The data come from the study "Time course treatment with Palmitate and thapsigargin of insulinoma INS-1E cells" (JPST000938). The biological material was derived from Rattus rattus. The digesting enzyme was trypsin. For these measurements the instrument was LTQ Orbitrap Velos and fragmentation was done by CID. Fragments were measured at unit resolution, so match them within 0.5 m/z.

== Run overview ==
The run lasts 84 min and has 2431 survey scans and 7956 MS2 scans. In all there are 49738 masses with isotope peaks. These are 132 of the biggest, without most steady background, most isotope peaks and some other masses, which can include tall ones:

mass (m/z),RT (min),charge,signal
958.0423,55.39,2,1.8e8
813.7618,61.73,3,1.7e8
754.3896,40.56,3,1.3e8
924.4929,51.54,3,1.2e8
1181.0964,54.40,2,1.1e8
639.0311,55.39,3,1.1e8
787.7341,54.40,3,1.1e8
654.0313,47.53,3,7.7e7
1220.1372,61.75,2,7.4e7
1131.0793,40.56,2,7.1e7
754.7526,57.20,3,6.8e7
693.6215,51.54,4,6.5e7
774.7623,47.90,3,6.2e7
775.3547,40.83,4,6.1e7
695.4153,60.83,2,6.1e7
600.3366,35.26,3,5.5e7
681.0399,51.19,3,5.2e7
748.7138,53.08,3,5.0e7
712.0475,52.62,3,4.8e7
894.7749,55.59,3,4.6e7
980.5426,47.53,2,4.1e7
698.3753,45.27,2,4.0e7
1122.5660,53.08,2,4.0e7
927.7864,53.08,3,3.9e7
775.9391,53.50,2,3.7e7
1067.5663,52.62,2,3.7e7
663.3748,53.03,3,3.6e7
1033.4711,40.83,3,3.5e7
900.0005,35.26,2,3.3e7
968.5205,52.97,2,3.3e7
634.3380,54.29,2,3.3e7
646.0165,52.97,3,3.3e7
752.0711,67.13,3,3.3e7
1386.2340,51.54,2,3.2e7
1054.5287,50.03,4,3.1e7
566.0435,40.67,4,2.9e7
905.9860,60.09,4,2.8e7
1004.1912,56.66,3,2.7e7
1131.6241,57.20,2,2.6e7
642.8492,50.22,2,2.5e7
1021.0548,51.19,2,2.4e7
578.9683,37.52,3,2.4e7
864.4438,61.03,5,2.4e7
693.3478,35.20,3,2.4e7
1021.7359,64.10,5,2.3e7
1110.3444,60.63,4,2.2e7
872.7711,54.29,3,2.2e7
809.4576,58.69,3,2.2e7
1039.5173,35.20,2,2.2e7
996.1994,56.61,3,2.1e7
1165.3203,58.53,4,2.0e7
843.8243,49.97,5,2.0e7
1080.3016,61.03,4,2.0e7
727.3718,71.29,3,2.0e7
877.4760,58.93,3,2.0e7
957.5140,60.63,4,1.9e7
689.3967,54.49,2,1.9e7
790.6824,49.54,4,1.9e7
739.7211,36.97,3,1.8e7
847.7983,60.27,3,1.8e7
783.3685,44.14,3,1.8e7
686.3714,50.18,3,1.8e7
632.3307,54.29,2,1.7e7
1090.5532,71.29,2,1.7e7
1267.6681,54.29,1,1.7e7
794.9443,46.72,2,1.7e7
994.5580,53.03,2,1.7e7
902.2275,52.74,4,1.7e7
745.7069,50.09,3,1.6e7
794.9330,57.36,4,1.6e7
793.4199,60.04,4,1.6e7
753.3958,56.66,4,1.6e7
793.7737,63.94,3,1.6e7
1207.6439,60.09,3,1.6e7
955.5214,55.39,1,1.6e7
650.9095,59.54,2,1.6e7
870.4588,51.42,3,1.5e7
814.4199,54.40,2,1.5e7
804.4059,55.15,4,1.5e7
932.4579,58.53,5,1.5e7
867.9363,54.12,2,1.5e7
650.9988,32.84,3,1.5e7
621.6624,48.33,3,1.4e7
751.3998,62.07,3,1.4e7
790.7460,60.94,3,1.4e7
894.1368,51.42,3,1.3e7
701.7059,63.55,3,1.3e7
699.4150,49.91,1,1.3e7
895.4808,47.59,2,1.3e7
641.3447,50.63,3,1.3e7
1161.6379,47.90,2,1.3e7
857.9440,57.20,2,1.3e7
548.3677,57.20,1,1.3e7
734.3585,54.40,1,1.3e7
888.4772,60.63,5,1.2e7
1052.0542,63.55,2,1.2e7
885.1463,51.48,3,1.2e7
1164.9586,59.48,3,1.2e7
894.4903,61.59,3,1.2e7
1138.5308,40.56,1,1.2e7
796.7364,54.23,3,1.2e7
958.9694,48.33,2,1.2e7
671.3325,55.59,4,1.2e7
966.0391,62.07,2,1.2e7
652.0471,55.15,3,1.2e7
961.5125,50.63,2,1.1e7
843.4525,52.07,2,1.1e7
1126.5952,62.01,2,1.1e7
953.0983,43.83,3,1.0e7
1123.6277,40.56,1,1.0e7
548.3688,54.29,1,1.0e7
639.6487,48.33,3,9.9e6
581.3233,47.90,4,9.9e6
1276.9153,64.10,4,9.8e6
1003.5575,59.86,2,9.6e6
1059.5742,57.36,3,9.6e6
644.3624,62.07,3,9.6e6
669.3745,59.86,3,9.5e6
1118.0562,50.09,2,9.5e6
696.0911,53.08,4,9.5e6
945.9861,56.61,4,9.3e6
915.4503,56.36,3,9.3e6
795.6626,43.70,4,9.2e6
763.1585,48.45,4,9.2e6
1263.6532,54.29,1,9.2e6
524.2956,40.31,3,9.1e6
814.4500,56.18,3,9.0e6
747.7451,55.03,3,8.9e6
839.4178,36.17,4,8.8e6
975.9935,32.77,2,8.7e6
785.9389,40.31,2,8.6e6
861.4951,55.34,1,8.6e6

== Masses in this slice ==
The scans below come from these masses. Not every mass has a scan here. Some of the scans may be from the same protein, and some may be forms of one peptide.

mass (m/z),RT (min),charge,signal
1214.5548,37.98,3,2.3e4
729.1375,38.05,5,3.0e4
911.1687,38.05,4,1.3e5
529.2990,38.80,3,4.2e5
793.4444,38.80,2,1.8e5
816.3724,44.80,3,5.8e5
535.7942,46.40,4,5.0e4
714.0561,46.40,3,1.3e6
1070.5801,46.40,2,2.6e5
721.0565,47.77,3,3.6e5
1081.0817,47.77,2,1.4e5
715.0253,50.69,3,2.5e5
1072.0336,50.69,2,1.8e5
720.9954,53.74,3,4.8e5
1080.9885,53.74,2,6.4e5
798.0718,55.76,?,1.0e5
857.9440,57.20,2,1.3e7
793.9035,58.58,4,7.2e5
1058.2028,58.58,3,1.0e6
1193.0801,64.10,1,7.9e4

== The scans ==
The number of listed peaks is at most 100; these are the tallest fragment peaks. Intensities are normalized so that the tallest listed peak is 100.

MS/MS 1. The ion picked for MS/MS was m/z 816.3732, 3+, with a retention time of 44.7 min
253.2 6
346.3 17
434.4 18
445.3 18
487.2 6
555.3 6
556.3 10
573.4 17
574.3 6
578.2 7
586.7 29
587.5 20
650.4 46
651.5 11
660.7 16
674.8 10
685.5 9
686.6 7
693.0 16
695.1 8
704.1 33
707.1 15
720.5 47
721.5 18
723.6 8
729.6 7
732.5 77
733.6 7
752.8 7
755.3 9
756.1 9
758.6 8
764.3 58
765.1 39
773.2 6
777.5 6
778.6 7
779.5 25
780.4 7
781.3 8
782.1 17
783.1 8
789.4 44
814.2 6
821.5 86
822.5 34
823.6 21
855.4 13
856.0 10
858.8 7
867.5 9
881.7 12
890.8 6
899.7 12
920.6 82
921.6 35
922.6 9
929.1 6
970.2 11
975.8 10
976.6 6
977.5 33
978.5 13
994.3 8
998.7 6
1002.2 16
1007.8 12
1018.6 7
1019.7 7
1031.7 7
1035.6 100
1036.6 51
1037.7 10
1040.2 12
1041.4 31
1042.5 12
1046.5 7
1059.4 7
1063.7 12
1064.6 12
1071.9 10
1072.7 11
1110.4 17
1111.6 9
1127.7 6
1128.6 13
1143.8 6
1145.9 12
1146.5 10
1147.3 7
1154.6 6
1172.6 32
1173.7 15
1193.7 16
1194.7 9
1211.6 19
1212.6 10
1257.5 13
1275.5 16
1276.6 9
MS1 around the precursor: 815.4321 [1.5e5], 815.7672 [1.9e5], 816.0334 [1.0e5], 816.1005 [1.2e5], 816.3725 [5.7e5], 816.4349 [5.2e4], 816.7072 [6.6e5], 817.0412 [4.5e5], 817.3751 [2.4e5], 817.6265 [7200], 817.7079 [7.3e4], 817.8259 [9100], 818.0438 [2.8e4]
Candidate: (itraq8)-ETDEM(ox)DSFHDVTFQVGNR, 99%
Protein: Inhibitor of Bruton tyrosine kinase (Ibtk, A0A8I5ZUJ7, Rattus norvegicus)
Ions assigned:
* 346.3 = y(3)
* 434.4 = b(1)
* 445.3 = y(4)
* 555.3 = y(5)-H2O
* 556.3 = y(5)-NH3
* 573.4 = y(5)
* 574.3 = y(5) 13C
* 586.7 = y(10)²⁺
* 650.4 = b(3)
* 651.5 = b(3) 13C
* 660.7 = y(11)²⁺
* 704.1 = y(12)²⁺
* 707.1 = b(9)²⁺
* 720.5 = y(6)
* 721.5 = y(6) 13C
* 764.3 = b(10)²⁺
* 779.5 = b(4)
* 780.4 = b(4) 13C
* 821.5 = y(7)
* 822.5 = y(7) 13C
* 899.7 = y(15)²⁺
* 920.6 = y(8)
* 921.6 = y(8) 13C
* 929.1 = b(13)-H2O²⁺
* 998.7 = y(17)-H2O²⁺
* 1002.2 = b(14)²⁺
* 1007.8 = y(17)²⁺
* 1018.6 = y(9)-NH3
* 1035.6 = y(9)
* 1036.6 = y(9) 13C
* 1041.4 = b(6)
* 1042.5 = b(6) 13C
* 1172.6 = y(10)
* 1173.7 = y(10) 13C
* 1275.5 = b(8)
* 1276.6 = b(8) 13C

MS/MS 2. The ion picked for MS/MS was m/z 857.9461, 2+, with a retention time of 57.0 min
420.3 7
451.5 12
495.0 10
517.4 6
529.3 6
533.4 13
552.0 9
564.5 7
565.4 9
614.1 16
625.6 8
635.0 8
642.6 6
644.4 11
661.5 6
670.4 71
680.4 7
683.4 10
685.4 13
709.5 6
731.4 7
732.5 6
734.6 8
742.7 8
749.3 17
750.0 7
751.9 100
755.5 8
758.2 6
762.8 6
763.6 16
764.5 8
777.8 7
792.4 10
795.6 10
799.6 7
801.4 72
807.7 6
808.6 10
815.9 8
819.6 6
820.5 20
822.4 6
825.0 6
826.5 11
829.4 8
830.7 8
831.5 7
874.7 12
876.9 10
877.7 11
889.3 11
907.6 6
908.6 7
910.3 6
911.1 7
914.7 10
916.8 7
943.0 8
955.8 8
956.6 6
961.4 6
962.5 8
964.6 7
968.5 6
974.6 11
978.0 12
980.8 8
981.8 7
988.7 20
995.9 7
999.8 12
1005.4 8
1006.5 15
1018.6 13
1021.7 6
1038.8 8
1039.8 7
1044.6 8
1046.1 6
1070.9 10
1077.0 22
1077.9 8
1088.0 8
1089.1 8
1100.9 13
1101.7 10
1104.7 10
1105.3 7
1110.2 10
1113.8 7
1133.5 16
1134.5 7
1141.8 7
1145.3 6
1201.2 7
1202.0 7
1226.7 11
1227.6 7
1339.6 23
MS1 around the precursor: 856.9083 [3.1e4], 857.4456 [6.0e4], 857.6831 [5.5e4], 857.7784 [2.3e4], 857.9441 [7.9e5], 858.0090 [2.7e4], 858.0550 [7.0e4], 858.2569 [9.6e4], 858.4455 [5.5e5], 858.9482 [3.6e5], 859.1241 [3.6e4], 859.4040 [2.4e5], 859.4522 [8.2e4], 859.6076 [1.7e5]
Candidate: unknown

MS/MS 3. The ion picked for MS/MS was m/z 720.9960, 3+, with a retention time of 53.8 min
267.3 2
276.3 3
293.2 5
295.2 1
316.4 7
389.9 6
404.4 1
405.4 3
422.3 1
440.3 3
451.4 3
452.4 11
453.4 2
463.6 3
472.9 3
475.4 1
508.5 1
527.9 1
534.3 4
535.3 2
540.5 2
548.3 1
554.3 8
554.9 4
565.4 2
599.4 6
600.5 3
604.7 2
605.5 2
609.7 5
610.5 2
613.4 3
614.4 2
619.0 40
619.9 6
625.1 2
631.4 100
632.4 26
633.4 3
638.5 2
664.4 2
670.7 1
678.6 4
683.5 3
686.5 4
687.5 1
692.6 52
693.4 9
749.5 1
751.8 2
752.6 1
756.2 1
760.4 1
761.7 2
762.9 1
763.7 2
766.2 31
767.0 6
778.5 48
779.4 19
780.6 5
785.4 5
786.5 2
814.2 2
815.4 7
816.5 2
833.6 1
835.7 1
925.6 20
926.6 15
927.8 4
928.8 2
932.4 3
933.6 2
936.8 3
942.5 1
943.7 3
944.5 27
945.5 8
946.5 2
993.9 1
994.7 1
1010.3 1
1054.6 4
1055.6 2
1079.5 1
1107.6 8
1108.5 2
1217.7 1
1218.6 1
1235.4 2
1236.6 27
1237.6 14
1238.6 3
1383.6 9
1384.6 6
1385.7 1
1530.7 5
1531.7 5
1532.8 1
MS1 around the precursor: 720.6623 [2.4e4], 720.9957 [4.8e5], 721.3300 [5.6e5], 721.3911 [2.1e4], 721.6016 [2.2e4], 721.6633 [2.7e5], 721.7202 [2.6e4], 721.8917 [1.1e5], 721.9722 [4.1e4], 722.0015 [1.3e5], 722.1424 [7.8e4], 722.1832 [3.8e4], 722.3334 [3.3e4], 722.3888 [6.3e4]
Candidate: (itraq8)-M(ox)FSEEYEFFPEETR, 99%
Protein: E3 ubiquitin-protein ligase TTC3 (Ttc3, D3ZSP7, Rattus norvegicus)
Ions assigned:
* 276.3 = y(2)
* 316.4 = y(5)²⁺
* 389.9 = y(6)²⁺
* 405.4 = y(3)
* 452.4 = b(1)
* 453.4 = b(1) 13C
* 534.3 = y(4)
* 535.3 = y(4) 13C
* 554.3 = b(6)²⁺
* 599.4 = b(2)
* 600.5 = b(2) 13C
* 613.4 = y(5)-H2O
* 619.0 = b(7)²⁺
* 631.4 = y(5)
* 632.4 = y(5) 13C
* 683.5 = b(8)-H2O²⁺
* 686.5 = b(3)
* 687.5 = b(3) 13C
* 692.6 = b(8)²⁺
* 766.2 = b(9)²⁺
* 778.5 = y(6)
* 779.4 = y(6) 13C
* 815.4 = b(4)
* 816.5 = b(4) 13C
* 925.6 = y(7)
* 926.6 = y(7) 13C
* 943.7 = b(12)²⁺
* 944.5 = b(5)
* 945.5 = b(5) 13C
* 1054.6 = y(8)
* 1055.6 = y(8) 13C
* 1107.6 = b(6)
* 1108.5 = b(6) 13C
* 1236.6 = b(7)
* 1237.6 = b(7) 13C
* 1383.6 = b(8)
* 1384.6 = b(8) 13C
* 1530.7 = b(9)
* 1531.7 = b(9) 13C

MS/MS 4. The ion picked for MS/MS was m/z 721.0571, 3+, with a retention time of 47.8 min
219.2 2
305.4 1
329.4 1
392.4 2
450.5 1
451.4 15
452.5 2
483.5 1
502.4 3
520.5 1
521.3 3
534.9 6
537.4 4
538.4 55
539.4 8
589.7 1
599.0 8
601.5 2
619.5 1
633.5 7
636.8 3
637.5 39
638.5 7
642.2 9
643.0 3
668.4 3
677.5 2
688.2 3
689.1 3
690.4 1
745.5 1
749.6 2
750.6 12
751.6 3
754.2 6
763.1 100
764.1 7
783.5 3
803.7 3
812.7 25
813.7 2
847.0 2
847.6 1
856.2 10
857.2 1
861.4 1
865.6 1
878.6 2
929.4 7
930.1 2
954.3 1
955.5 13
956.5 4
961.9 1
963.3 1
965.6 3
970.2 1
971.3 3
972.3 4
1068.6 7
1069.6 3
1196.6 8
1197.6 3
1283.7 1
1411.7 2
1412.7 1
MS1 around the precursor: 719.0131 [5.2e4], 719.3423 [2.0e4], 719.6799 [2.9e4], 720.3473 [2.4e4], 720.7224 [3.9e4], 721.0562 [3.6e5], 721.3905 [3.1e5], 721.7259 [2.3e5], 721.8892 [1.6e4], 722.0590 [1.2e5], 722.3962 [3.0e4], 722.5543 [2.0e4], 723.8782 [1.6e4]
Candidate: (itraq8)-SEFDGDLQSQLVSK(itraq8), 99%
Protein: RCR-type E3 ubiquitin transferase (Mycbp2, A0A8I6A2N3, Rattus norvegicus)
Ions assigned:
* 451.4 = y(1)
* 452.5 = y(1) 13C
* 521.3 = b(2)
* 534.9 = b(7)²⁺
* 538.4 = y(2)
* 539.4 = y(2) 13C
* 599.0 = b(8)²⁺
* 633.5 = b(9)-H2O²⁺
* 637.5 = y(3)
* 638.5 = y(3) 13C
* 642.2 = b(9)²⁺
* 668.4 = b(3)
* 750.6 = y(4)
* 751.6 = y(4) 13C
* 754.2 = b(11)-H2O²⁺
* 763.1 = b(11)²⁺
* 783.5 = b(4)
* 812.7 = b(12)²⁺ or y(12)-NH3²⁺
* 847.0 = b(13)-H2O²⁺
* 856.2 = b(13)²⁺
* 955.5 = b(6)
* 956.5 = b(6) 13C
* 965.6 = y(6)
* 1068.6 = b(7)
* 1069.6 = b(7) 13C
* 1196.6 = b(8)
* 1197.6 = b(8) 13C
* 1283.7 = b(9)
* 1411.7 = b(10)
* 1412.7 = b(10) 13C

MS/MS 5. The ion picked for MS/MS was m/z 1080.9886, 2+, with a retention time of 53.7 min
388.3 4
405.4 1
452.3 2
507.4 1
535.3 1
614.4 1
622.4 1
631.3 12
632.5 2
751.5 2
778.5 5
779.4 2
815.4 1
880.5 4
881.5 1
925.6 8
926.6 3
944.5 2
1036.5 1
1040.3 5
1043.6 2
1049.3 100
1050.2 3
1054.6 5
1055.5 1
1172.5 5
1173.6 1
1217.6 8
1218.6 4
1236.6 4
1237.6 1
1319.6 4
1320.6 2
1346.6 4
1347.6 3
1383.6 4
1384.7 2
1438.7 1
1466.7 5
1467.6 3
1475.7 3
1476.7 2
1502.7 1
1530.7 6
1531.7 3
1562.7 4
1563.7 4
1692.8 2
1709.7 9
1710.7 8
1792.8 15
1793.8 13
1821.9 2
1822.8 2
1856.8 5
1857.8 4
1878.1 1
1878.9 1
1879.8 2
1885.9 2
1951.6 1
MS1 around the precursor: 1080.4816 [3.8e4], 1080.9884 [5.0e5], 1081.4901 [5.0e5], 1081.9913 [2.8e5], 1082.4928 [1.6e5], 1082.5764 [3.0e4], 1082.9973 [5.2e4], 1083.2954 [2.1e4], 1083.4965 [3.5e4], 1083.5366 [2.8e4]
Same neutral mass as scan 3, at another charge and at about the same time. Recurring here: that scan's b(5), b(7), b(8), b(9), y(5), y(6), y(7) and y(8).
Candidate: (itraq8)-M(ox)FSEEYEFFPEETR, 99%
Protein: E3 ubiquitin-protein ligase TTC3 (Ttc3, D3ZSP7, Rattus norvegicus)
Ions assigned:
* 388.3 = y(3)-NH3
* 452.3 = b(1)
* 631.3 = y(5)
* 632.5 = y(5) 13C
* 778.5 = y(6)
* 779.4 = y(6) 13C
* 815.4 = b(4)
* 925.6 = y(7)
* 926.6 = y(7) 13C
* 944.5 = b(5)
* 1036.5 = y(8)-H2O
* 1054.6 = y(8)
* 1055.5 = y(8) 13C
* 1217.6 = y(9)
* 1236.6 = b(7)
* 1237.6 = b(7) 13C
* 1346.6 = y(10)
* 1347.6 = y(10) 13C
* 1383.6 = b(8)
* 1384.7 = b(8) 13C
* 1475.7 = y(11)
* 1476.7 = y(11) 13C
* 1530.7 = b(9)
* 1531.7 = b(9) 13C
* 1562.7 = y(12)
* 1563.7 = y(12) 13C
* 1709.7 = y(13)
* 1710.7 = y(13) 13C
* 1885.9 = b(12)

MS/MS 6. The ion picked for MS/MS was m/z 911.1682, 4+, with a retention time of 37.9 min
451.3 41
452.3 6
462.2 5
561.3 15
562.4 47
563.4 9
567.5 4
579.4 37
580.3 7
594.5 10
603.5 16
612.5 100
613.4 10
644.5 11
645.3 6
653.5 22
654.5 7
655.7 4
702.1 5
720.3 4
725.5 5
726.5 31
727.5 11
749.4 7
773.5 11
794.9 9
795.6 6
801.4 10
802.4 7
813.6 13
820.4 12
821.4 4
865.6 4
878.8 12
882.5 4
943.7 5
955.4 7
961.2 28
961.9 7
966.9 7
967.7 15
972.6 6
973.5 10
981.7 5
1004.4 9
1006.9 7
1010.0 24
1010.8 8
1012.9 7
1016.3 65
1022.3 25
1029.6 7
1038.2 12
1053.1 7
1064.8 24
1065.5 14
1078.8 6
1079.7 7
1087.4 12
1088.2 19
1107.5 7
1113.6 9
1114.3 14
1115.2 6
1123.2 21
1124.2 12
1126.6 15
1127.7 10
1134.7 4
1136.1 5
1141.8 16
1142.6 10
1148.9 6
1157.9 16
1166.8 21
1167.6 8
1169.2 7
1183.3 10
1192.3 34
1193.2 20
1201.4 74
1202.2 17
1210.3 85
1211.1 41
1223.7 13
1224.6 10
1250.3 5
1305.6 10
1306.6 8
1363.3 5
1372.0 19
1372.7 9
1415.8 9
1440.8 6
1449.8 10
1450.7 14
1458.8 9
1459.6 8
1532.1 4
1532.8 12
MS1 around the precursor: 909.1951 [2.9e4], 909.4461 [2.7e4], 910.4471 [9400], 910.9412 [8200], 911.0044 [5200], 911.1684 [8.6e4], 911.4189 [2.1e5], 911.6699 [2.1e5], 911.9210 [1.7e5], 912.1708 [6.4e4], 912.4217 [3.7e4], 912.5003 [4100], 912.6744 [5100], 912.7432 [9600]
Candidate: EFHHGPDPTDTAPGEQDQDVASSPPESSFQK(itraq8), 99%
Protein: Endoplasmic reticulum resident protein 44 (Erp44, A6KJF6, Rattus norvegicus)
Ions assigned:
* 451.3 = y(1)
* 452.3 = y(1) 13C
* 561.3 = y(2)-H2O
* 562.4 = y(2)-NH3
* 563.4 = y(2)-NH3 13C
* 579.4 = y(2)
* 580.3 = y(2) 13C
* 612.5 = y(8)²⁺
* 653.5 = b(12)²⁺
* 702.1 = b(13)²⁺
* 726.5 = y(3)
* 727.5 = y(3) 13C
* 794.9 = b(15)²⁺
* 813.6 = y(4)
* 820.4 = b(7)
* 821.4 = b(7) 13C
* 882.5 = y(5)-H2O
* 1029.6 = y(6)
* 1038.2 = b(19)²⁺
* 1087.4 = b(20)²⁺
* 1123.2 = b(21)²⁺
* 1126.6 = y(7)
* 1127.7 = y(7) 13C
* 1166.8 = b(22)²⁺
* 1169.2 = y(19)²⁺
* 1210.3 = b(23)²⁺
* 1223.7 = y(8)
* 1224.6 = y(8) 13C
* 1305.6 = b(12)
* 1306.6 = b(12) 13C
* 1372.0 = b(26)²⁺
* 1449.8 = b(28)-H2O²⁺
* 1458.8 = b(28)²⁺
* 1532.1 = b(29)²⁺

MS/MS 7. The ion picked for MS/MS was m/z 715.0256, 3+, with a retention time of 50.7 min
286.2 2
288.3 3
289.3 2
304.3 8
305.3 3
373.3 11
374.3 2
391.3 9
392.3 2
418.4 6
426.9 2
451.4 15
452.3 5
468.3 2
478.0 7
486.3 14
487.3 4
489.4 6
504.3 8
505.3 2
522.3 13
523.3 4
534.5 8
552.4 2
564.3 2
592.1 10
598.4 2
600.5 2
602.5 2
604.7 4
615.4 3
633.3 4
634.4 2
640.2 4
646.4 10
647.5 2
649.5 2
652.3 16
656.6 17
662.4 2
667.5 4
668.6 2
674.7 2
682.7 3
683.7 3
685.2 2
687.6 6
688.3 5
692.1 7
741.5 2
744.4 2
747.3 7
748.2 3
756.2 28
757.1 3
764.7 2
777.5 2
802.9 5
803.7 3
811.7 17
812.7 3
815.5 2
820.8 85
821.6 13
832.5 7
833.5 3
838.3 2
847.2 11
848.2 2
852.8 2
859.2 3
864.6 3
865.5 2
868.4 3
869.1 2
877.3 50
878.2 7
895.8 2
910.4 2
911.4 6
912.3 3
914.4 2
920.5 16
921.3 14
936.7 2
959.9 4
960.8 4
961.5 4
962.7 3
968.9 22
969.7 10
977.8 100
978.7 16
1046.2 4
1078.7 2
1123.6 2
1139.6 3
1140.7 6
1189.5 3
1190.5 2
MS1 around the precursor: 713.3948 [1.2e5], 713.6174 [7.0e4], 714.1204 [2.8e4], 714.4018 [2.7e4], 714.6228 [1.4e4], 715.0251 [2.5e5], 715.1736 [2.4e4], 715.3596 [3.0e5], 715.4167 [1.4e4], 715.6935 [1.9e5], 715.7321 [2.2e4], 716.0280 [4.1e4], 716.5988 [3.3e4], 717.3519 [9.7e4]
Candidate: (ac)-M(ox)NSLEQAEDLK(itraq8)AFER, 99%
Protein: Nuclear envelope phosphatase-regulatory subunit 1 (RGD1308816_predicted, A6KDA6, Rattus norvegicus)
Ions assigned:
* 304.3 = y(2)
* 373.3 = b(3)-H2O
* 374.3 = b(3)-H2O 13C
* 391.3 = b(3)
* 392.3 = b(3) 13C
* 451.4 = y(3)
* 452.3 = y(3) 13C
* 486.3 = b(4)-H2O
* 522.3 = y(4)
* 523.3 = y(4) 13C
* 534.5 = y(6)²⁺
* 592.1 = y(7)²⁺
* 633.3 = b(5)
* 634.4 = b(5) 13C
* 652.3 = y(14)³⁺
* 656.6 = y(8)²⁺
* 692.1 = y(9)²⁺
* 756.2 = y(10)²⁺
* 811.7 = b(11)²⁺ or y(11)-H2O²⁺
* 820.8 = y(11)²⁺
* 832.5 = b(7)
* 833.5 = b(7) 13C
* 847.2 = b(12)²⁺
* 877.3 = y(12)²⁺
* 920.5 = b(13)²⁺ or y(13)²⁺
* 961.5 = b(8)
* 977.8 = y(14)²⁺
* 1189.5 = b(10)
* 1190.5 = b(10) 13C

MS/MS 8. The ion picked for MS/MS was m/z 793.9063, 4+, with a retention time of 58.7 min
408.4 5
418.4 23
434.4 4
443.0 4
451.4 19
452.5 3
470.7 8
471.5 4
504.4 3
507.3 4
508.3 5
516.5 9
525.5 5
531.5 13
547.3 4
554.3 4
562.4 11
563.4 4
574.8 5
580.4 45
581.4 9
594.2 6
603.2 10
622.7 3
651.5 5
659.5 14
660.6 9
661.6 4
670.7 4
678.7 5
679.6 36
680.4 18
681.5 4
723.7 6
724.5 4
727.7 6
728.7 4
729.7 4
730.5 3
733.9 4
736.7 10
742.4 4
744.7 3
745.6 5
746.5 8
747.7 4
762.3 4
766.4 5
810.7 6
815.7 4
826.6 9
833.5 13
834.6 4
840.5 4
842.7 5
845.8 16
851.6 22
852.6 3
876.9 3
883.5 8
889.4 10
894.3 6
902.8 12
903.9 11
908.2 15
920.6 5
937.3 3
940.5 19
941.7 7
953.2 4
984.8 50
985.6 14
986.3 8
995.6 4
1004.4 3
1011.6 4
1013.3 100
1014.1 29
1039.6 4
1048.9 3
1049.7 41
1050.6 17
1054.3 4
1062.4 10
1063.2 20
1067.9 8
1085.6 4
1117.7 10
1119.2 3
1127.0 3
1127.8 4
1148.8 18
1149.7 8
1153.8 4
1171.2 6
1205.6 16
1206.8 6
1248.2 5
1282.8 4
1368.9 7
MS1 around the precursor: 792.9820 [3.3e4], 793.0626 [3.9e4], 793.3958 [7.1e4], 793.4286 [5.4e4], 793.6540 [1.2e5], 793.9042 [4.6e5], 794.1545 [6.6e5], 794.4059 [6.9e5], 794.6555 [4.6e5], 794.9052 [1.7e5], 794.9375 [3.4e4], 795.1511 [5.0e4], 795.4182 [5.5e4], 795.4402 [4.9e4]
Candidate: (itraq8)-ILQSSSEVGYDAM(ox)LGDFVNM(ox)VEK(itraq8), 99%
Protein: 60 kDa heat shock protein, mitochondrial (Hspd1, P63039, Rattus norvegicus)
Ions assigned:
* 418.4 = b(1)
* 434.4 = y(1)-NH3
* 451.4 = y(1)
* 452.5 = y(1) 13C
* 531.5 = b(2)
* 562.4 = y(2)-H2O
* 580.4 = y(2)
* 581.4 = y(2) 13C
* 659.5 = b(3)
* 679.6 = y(3)
* 680.4 = y(3) 13C
* 736.7 = y(10)²⁺
* 746.5 = b(4)
* 747.7 = b(4) 13C
* 826.6 = y(4)
* 833.5 = b(5)
* 834.6 = b(5) 13C
* 845.8 = y(12)²⁺
* 851.6 = b(13)²⁺
* 908.2 = b(14)²⁺
* 920.6 = b(6)
* 940.5 = y(5)
* 941.7 = y(5) 13C
* 984.8 = y(14)²⁺
* 1013.3 = y(15)²⁺
* 1039.6 = y(6)
* 1049.7 = b(7)
* 1050.6 = b(7) 13C
* 1062.4 = y(16)²⁺
* 1148.8 = b(8)
* 1149.7 = b(8) 13C
* 1368.9 = b(10)

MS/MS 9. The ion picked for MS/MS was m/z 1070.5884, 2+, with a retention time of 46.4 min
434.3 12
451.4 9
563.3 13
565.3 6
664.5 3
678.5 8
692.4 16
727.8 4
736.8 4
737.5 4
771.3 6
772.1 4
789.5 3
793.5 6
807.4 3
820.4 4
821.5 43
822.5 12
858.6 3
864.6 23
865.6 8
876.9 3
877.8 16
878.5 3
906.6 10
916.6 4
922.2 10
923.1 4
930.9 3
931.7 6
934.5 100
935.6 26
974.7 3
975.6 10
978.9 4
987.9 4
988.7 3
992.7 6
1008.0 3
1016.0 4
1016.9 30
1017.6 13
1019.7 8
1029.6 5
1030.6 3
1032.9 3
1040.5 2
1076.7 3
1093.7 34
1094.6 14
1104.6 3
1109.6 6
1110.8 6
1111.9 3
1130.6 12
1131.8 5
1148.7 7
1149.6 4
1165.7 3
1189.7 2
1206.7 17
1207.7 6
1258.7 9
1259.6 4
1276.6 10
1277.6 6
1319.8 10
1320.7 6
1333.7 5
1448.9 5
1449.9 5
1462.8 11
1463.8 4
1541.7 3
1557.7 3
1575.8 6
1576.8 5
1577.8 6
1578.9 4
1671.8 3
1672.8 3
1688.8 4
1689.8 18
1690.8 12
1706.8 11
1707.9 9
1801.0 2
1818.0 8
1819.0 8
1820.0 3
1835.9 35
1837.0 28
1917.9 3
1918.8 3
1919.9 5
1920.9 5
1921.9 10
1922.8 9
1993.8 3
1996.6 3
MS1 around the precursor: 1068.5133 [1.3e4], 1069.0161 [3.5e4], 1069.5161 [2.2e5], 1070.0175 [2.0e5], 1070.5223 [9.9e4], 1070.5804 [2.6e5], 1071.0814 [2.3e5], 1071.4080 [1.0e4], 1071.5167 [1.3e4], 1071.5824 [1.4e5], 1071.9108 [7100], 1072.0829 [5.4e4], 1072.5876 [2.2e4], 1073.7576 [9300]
Candidate: (itraq8)-EEEELITQGELNK(itraq8), 90%
Protein: Acyl-CoA thioesterase 9 (Acot9, F7ETS0, Rattus norvegicus)
Ions assigned:
* 434.3 = b(1)
* 451.4 = y(1)
* 563.3 = b(2)
* 565.3 = y(2)
* 664.5 = a(3)
* 678.5 = y(3)
* 692.4 = b(3)
* 793.5 = a(4)
* 807.4 = y(4)
* 821.5 = b(4)
* 822.5 = b(4) 13C
* 864.6 = y(5)
* 865.6 = y(5) 13C
* 906.6 = a(5)
* 934.5 = b(5)
* 935.6 = b(5) 13C
* 974.7 = y(6)-H2O
* 975.6 = y(6)-NH3
* 992.7 = y(6)
* 1029.6 = b(6)-H2O
* 1030.6 = b(6)-H2O 13C
* 1093.7 = y(7)
* 1094.6 = y(7) 13C
* 1130.6 = b(7)-H2O
* 1131.8 = b(7)-H2O 13C
* 1148.7 = b(7)
* 1149.6 = b(7) 13C
* 1189.7 = y(8)-NH3
* 1206.7 = y(8)
* 1207.7 = y(8) 13C
* 1258.7 = b(8)-H2O
* 1276.6 = b(8)
* 1277.6 = b(8) 13C
* 1319.8 = y(9)
* 1320.7 = y(9) 13C
* 1333.7 = b(9)
* 1448.9 = y(10)
* 1449.9 = y(10) 13C
* 1462.8 = b(10)
* 1463.8 = b(10) 13C
* 1557.7 = b(11)-H2O
* 1575.8 = b(11)
* 1576.8 = b(11) 13C
* 1577.8 = y(11)
* 1578.9 = y(11) 13C
* 1671.8 = b(12)-H2O
* 1672.8 = b(12)-NH3
* 1689.8 = b(12)
* 1690.8 = b(12) 13C
* 1706.8 = y(12)
* 1707.9 = y(12) 13C

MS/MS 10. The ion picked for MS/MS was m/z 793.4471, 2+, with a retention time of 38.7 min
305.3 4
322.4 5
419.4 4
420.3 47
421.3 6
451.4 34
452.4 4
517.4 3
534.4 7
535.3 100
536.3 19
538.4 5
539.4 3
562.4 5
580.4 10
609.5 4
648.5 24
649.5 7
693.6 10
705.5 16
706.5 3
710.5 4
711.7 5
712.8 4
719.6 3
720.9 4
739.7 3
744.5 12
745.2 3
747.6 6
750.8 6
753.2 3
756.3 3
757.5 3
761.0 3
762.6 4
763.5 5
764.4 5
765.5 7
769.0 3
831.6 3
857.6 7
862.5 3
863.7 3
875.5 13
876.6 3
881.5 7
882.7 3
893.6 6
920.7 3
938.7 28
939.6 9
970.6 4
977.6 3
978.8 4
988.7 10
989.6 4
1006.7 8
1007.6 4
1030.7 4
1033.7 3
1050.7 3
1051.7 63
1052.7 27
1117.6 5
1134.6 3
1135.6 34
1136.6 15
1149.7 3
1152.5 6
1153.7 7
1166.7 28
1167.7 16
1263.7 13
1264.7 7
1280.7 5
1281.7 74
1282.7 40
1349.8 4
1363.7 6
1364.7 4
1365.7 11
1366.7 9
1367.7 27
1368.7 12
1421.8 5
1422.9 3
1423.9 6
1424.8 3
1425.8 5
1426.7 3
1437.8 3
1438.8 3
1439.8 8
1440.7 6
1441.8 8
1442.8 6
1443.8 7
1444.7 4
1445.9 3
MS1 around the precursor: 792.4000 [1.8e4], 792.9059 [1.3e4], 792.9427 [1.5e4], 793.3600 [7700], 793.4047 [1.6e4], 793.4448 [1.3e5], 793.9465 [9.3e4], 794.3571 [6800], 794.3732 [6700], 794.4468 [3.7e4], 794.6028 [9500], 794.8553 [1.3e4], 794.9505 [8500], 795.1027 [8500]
Candidate: (itraq8)-DDLGSTLEK(itraq8), 99%
Protein: Isoform 2 of Core histone macro-H2A.1 (Macroh2a1, Q02874-1, Rattus norvegicus)
Ions assigned:
* 420.3 = b(1)
* 421.3 = b(1) 13C
* 451.4 = y(1)
* 452.4 = y(1) 13C
* 517.4 = b(2)-H2O
* 535.3 = b(2)
* 536.3 = b(2) 13C
* 562.4 = y(2)-H2O
* 580.4 = y(2)
* 648.5 = b(3)
* 649.5 = b(3) 13C
* 693.6 = y(3)
* 705.5 = b(4)
* 706.5 = b(4) 13C
* 875.5 = b(6)-H2O
* 876.6 = b(6)-H2O 13C
* 881.5 = y(5)
* 882.7 = y(5) 13C
* 893.6 = b(6)
* 920.7 = y(6)-H2O
* 938.7 = y(6)
* 939.6 = y(6) 13C
* 988.7 = b(7)-H2O
* 989.6 = b(7)-H2O 13C
* 1006.7 = b(7)
* 1007.6 = b(7) 13C
* 1033.7 = y(7)-H2O
* 1051.7 = y(7)
* 1052.7 = y(7) 13C
* 1117.6 = b(8)-H2O
* 1135.6 = b(8)
* 1136.6 = b(8) 13C
* 1149.7 = y(8)-NH3
* 1166.7 = y(8)
* 1167.7 = y(8) 13C

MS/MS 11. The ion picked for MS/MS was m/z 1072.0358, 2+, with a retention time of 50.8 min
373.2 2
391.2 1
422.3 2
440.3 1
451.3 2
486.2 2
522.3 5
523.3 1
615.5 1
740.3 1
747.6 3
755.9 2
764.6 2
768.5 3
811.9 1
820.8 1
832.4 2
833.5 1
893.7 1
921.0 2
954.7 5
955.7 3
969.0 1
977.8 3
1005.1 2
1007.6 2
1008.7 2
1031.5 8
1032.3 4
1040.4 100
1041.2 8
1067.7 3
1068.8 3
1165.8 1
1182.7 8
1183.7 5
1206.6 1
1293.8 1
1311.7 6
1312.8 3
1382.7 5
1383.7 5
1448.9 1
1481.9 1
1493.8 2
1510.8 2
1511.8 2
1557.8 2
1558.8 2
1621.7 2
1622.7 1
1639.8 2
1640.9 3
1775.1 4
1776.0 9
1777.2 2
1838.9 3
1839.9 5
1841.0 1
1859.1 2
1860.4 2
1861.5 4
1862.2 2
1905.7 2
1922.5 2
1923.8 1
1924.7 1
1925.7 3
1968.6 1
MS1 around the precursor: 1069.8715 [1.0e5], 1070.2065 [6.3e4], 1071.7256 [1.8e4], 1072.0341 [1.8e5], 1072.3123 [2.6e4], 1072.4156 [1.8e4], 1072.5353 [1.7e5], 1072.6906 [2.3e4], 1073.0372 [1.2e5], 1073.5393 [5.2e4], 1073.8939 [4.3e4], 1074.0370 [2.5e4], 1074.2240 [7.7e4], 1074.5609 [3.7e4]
Same neutral mass as scan 7, in a different charge state and at about the same time. Recurring here: that scan's b(7), y(4) and y(14)²⁺.
Candidate: (ac)-M(ox)NSLEQAEDLK(itraq8)AFER, 99%
Protein: Nuclear envelope phosphatase-regulatory subunit 1 (RGD1308816_predicted, A6KDA6, Rattus norvegicus)
Ions assigned:
* 522.3 = y(4)
* 523.3 = y(4) 13C
* 832.4 = b(7)
* 833.5 = b(7) 13C
* 954.7 = y(5)
* 955.7 = y(5) 13C
* 977.8 = y(14)²⁺
* 1067.7 = y(6)
* 1182.7 = y(7)
* 1183.7 = y(7) 13C
* 1311.7 = y(8)
* 1312.8 = y(8) 13C
* 1382.7 = y(9)
* 1383.7 = y(9) 13C
* 1493.8 = y(10)-NH3
* 1510.8 = y(10)
* 1511.8 = y(10) 13C
* 1639.8 = y(11)

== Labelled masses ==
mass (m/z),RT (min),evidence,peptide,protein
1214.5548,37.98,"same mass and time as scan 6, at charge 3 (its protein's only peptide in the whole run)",EFHHGPDPTDTAPGEQDQDVASSPPESSFQK(itraq8),Erp44 (rests on one peptide)
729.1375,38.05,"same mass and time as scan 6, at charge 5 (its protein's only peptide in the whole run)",EFHHGPDPTDTAPGEQDQDVASSPPESSFQK(itraq8),Erp44 (rests on one peptide)
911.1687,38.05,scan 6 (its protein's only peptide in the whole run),EFHHGPDPTDTAPGEQDQDVASSPPESSFQK(itraq8),Erp44 (rests on one peptide)
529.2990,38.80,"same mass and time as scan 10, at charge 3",(itraq8)-DDLGSTLEK(itraq8),Macroh2a1
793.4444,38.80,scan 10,(itraq8)-DDLGSTLEK(itraq8),Macroh2a1
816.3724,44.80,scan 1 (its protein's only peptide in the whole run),(itraq8)-ETDEM(ox)DSFHDVTFQVGNR,Ibtk (rests on one peptide)
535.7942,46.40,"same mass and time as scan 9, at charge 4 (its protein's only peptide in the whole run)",(itraq8)-EEEELITQGELNK(itraq8),Acot9 (rests on one peptide)
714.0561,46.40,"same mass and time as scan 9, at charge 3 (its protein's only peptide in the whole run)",(itraq8)-EEEELITQGELNK(itraq8),Acot9 (rests on one peptide)
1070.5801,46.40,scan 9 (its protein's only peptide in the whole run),(itraq8)-EEEELITQGELNK(itraq8),Acot9 (rests on one peptide)
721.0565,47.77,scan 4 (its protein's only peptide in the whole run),(itraq8)-SEFDGDLQSQLVSK(itraq8),Mycbp2 (rests on one peptide)
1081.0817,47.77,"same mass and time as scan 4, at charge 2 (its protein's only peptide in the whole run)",(itraq8)-SEFDGDLQSQLVSK(itraq8),Mycbp2 (rests on one peptide)
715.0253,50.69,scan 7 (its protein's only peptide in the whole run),(ac)-M(ox)NSLEQAEDLK(itraq8)AFER,Nuclear envelope phosphatase-regulatory subunit 1 (A6KDA6) (rests on one peptide)
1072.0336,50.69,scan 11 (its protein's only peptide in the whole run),(ac)-M(ox)NSLEQAEDLK(itraq8)AFER,Nuclear envelope phosphatase-regulatory subunit 1 (A6KDA6) (rests on one peptide)
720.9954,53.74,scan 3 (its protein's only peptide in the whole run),(itraq8)-M(ox)FSEEYEFFPEETR,Ttc3 (rests on one peptide)
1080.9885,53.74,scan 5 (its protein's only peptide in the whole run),(itraq8)-M(ox)FSEEYEFFPEETR,Ttc3 (rests on one peptide)
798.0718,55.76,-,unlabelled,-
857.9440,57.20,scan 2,unlabelled,-
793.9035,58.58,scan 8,(itraq8)-ILQSSSEVGYDAM(ox)LGDFVNM(ox)VEK(itraq8),Hspd1
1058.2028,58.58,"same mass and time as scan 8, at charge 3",(itraq8)-ILQSSSEVGYDAM(ox)LGDFVNM(ox)VEK(itraq8),Hspd1
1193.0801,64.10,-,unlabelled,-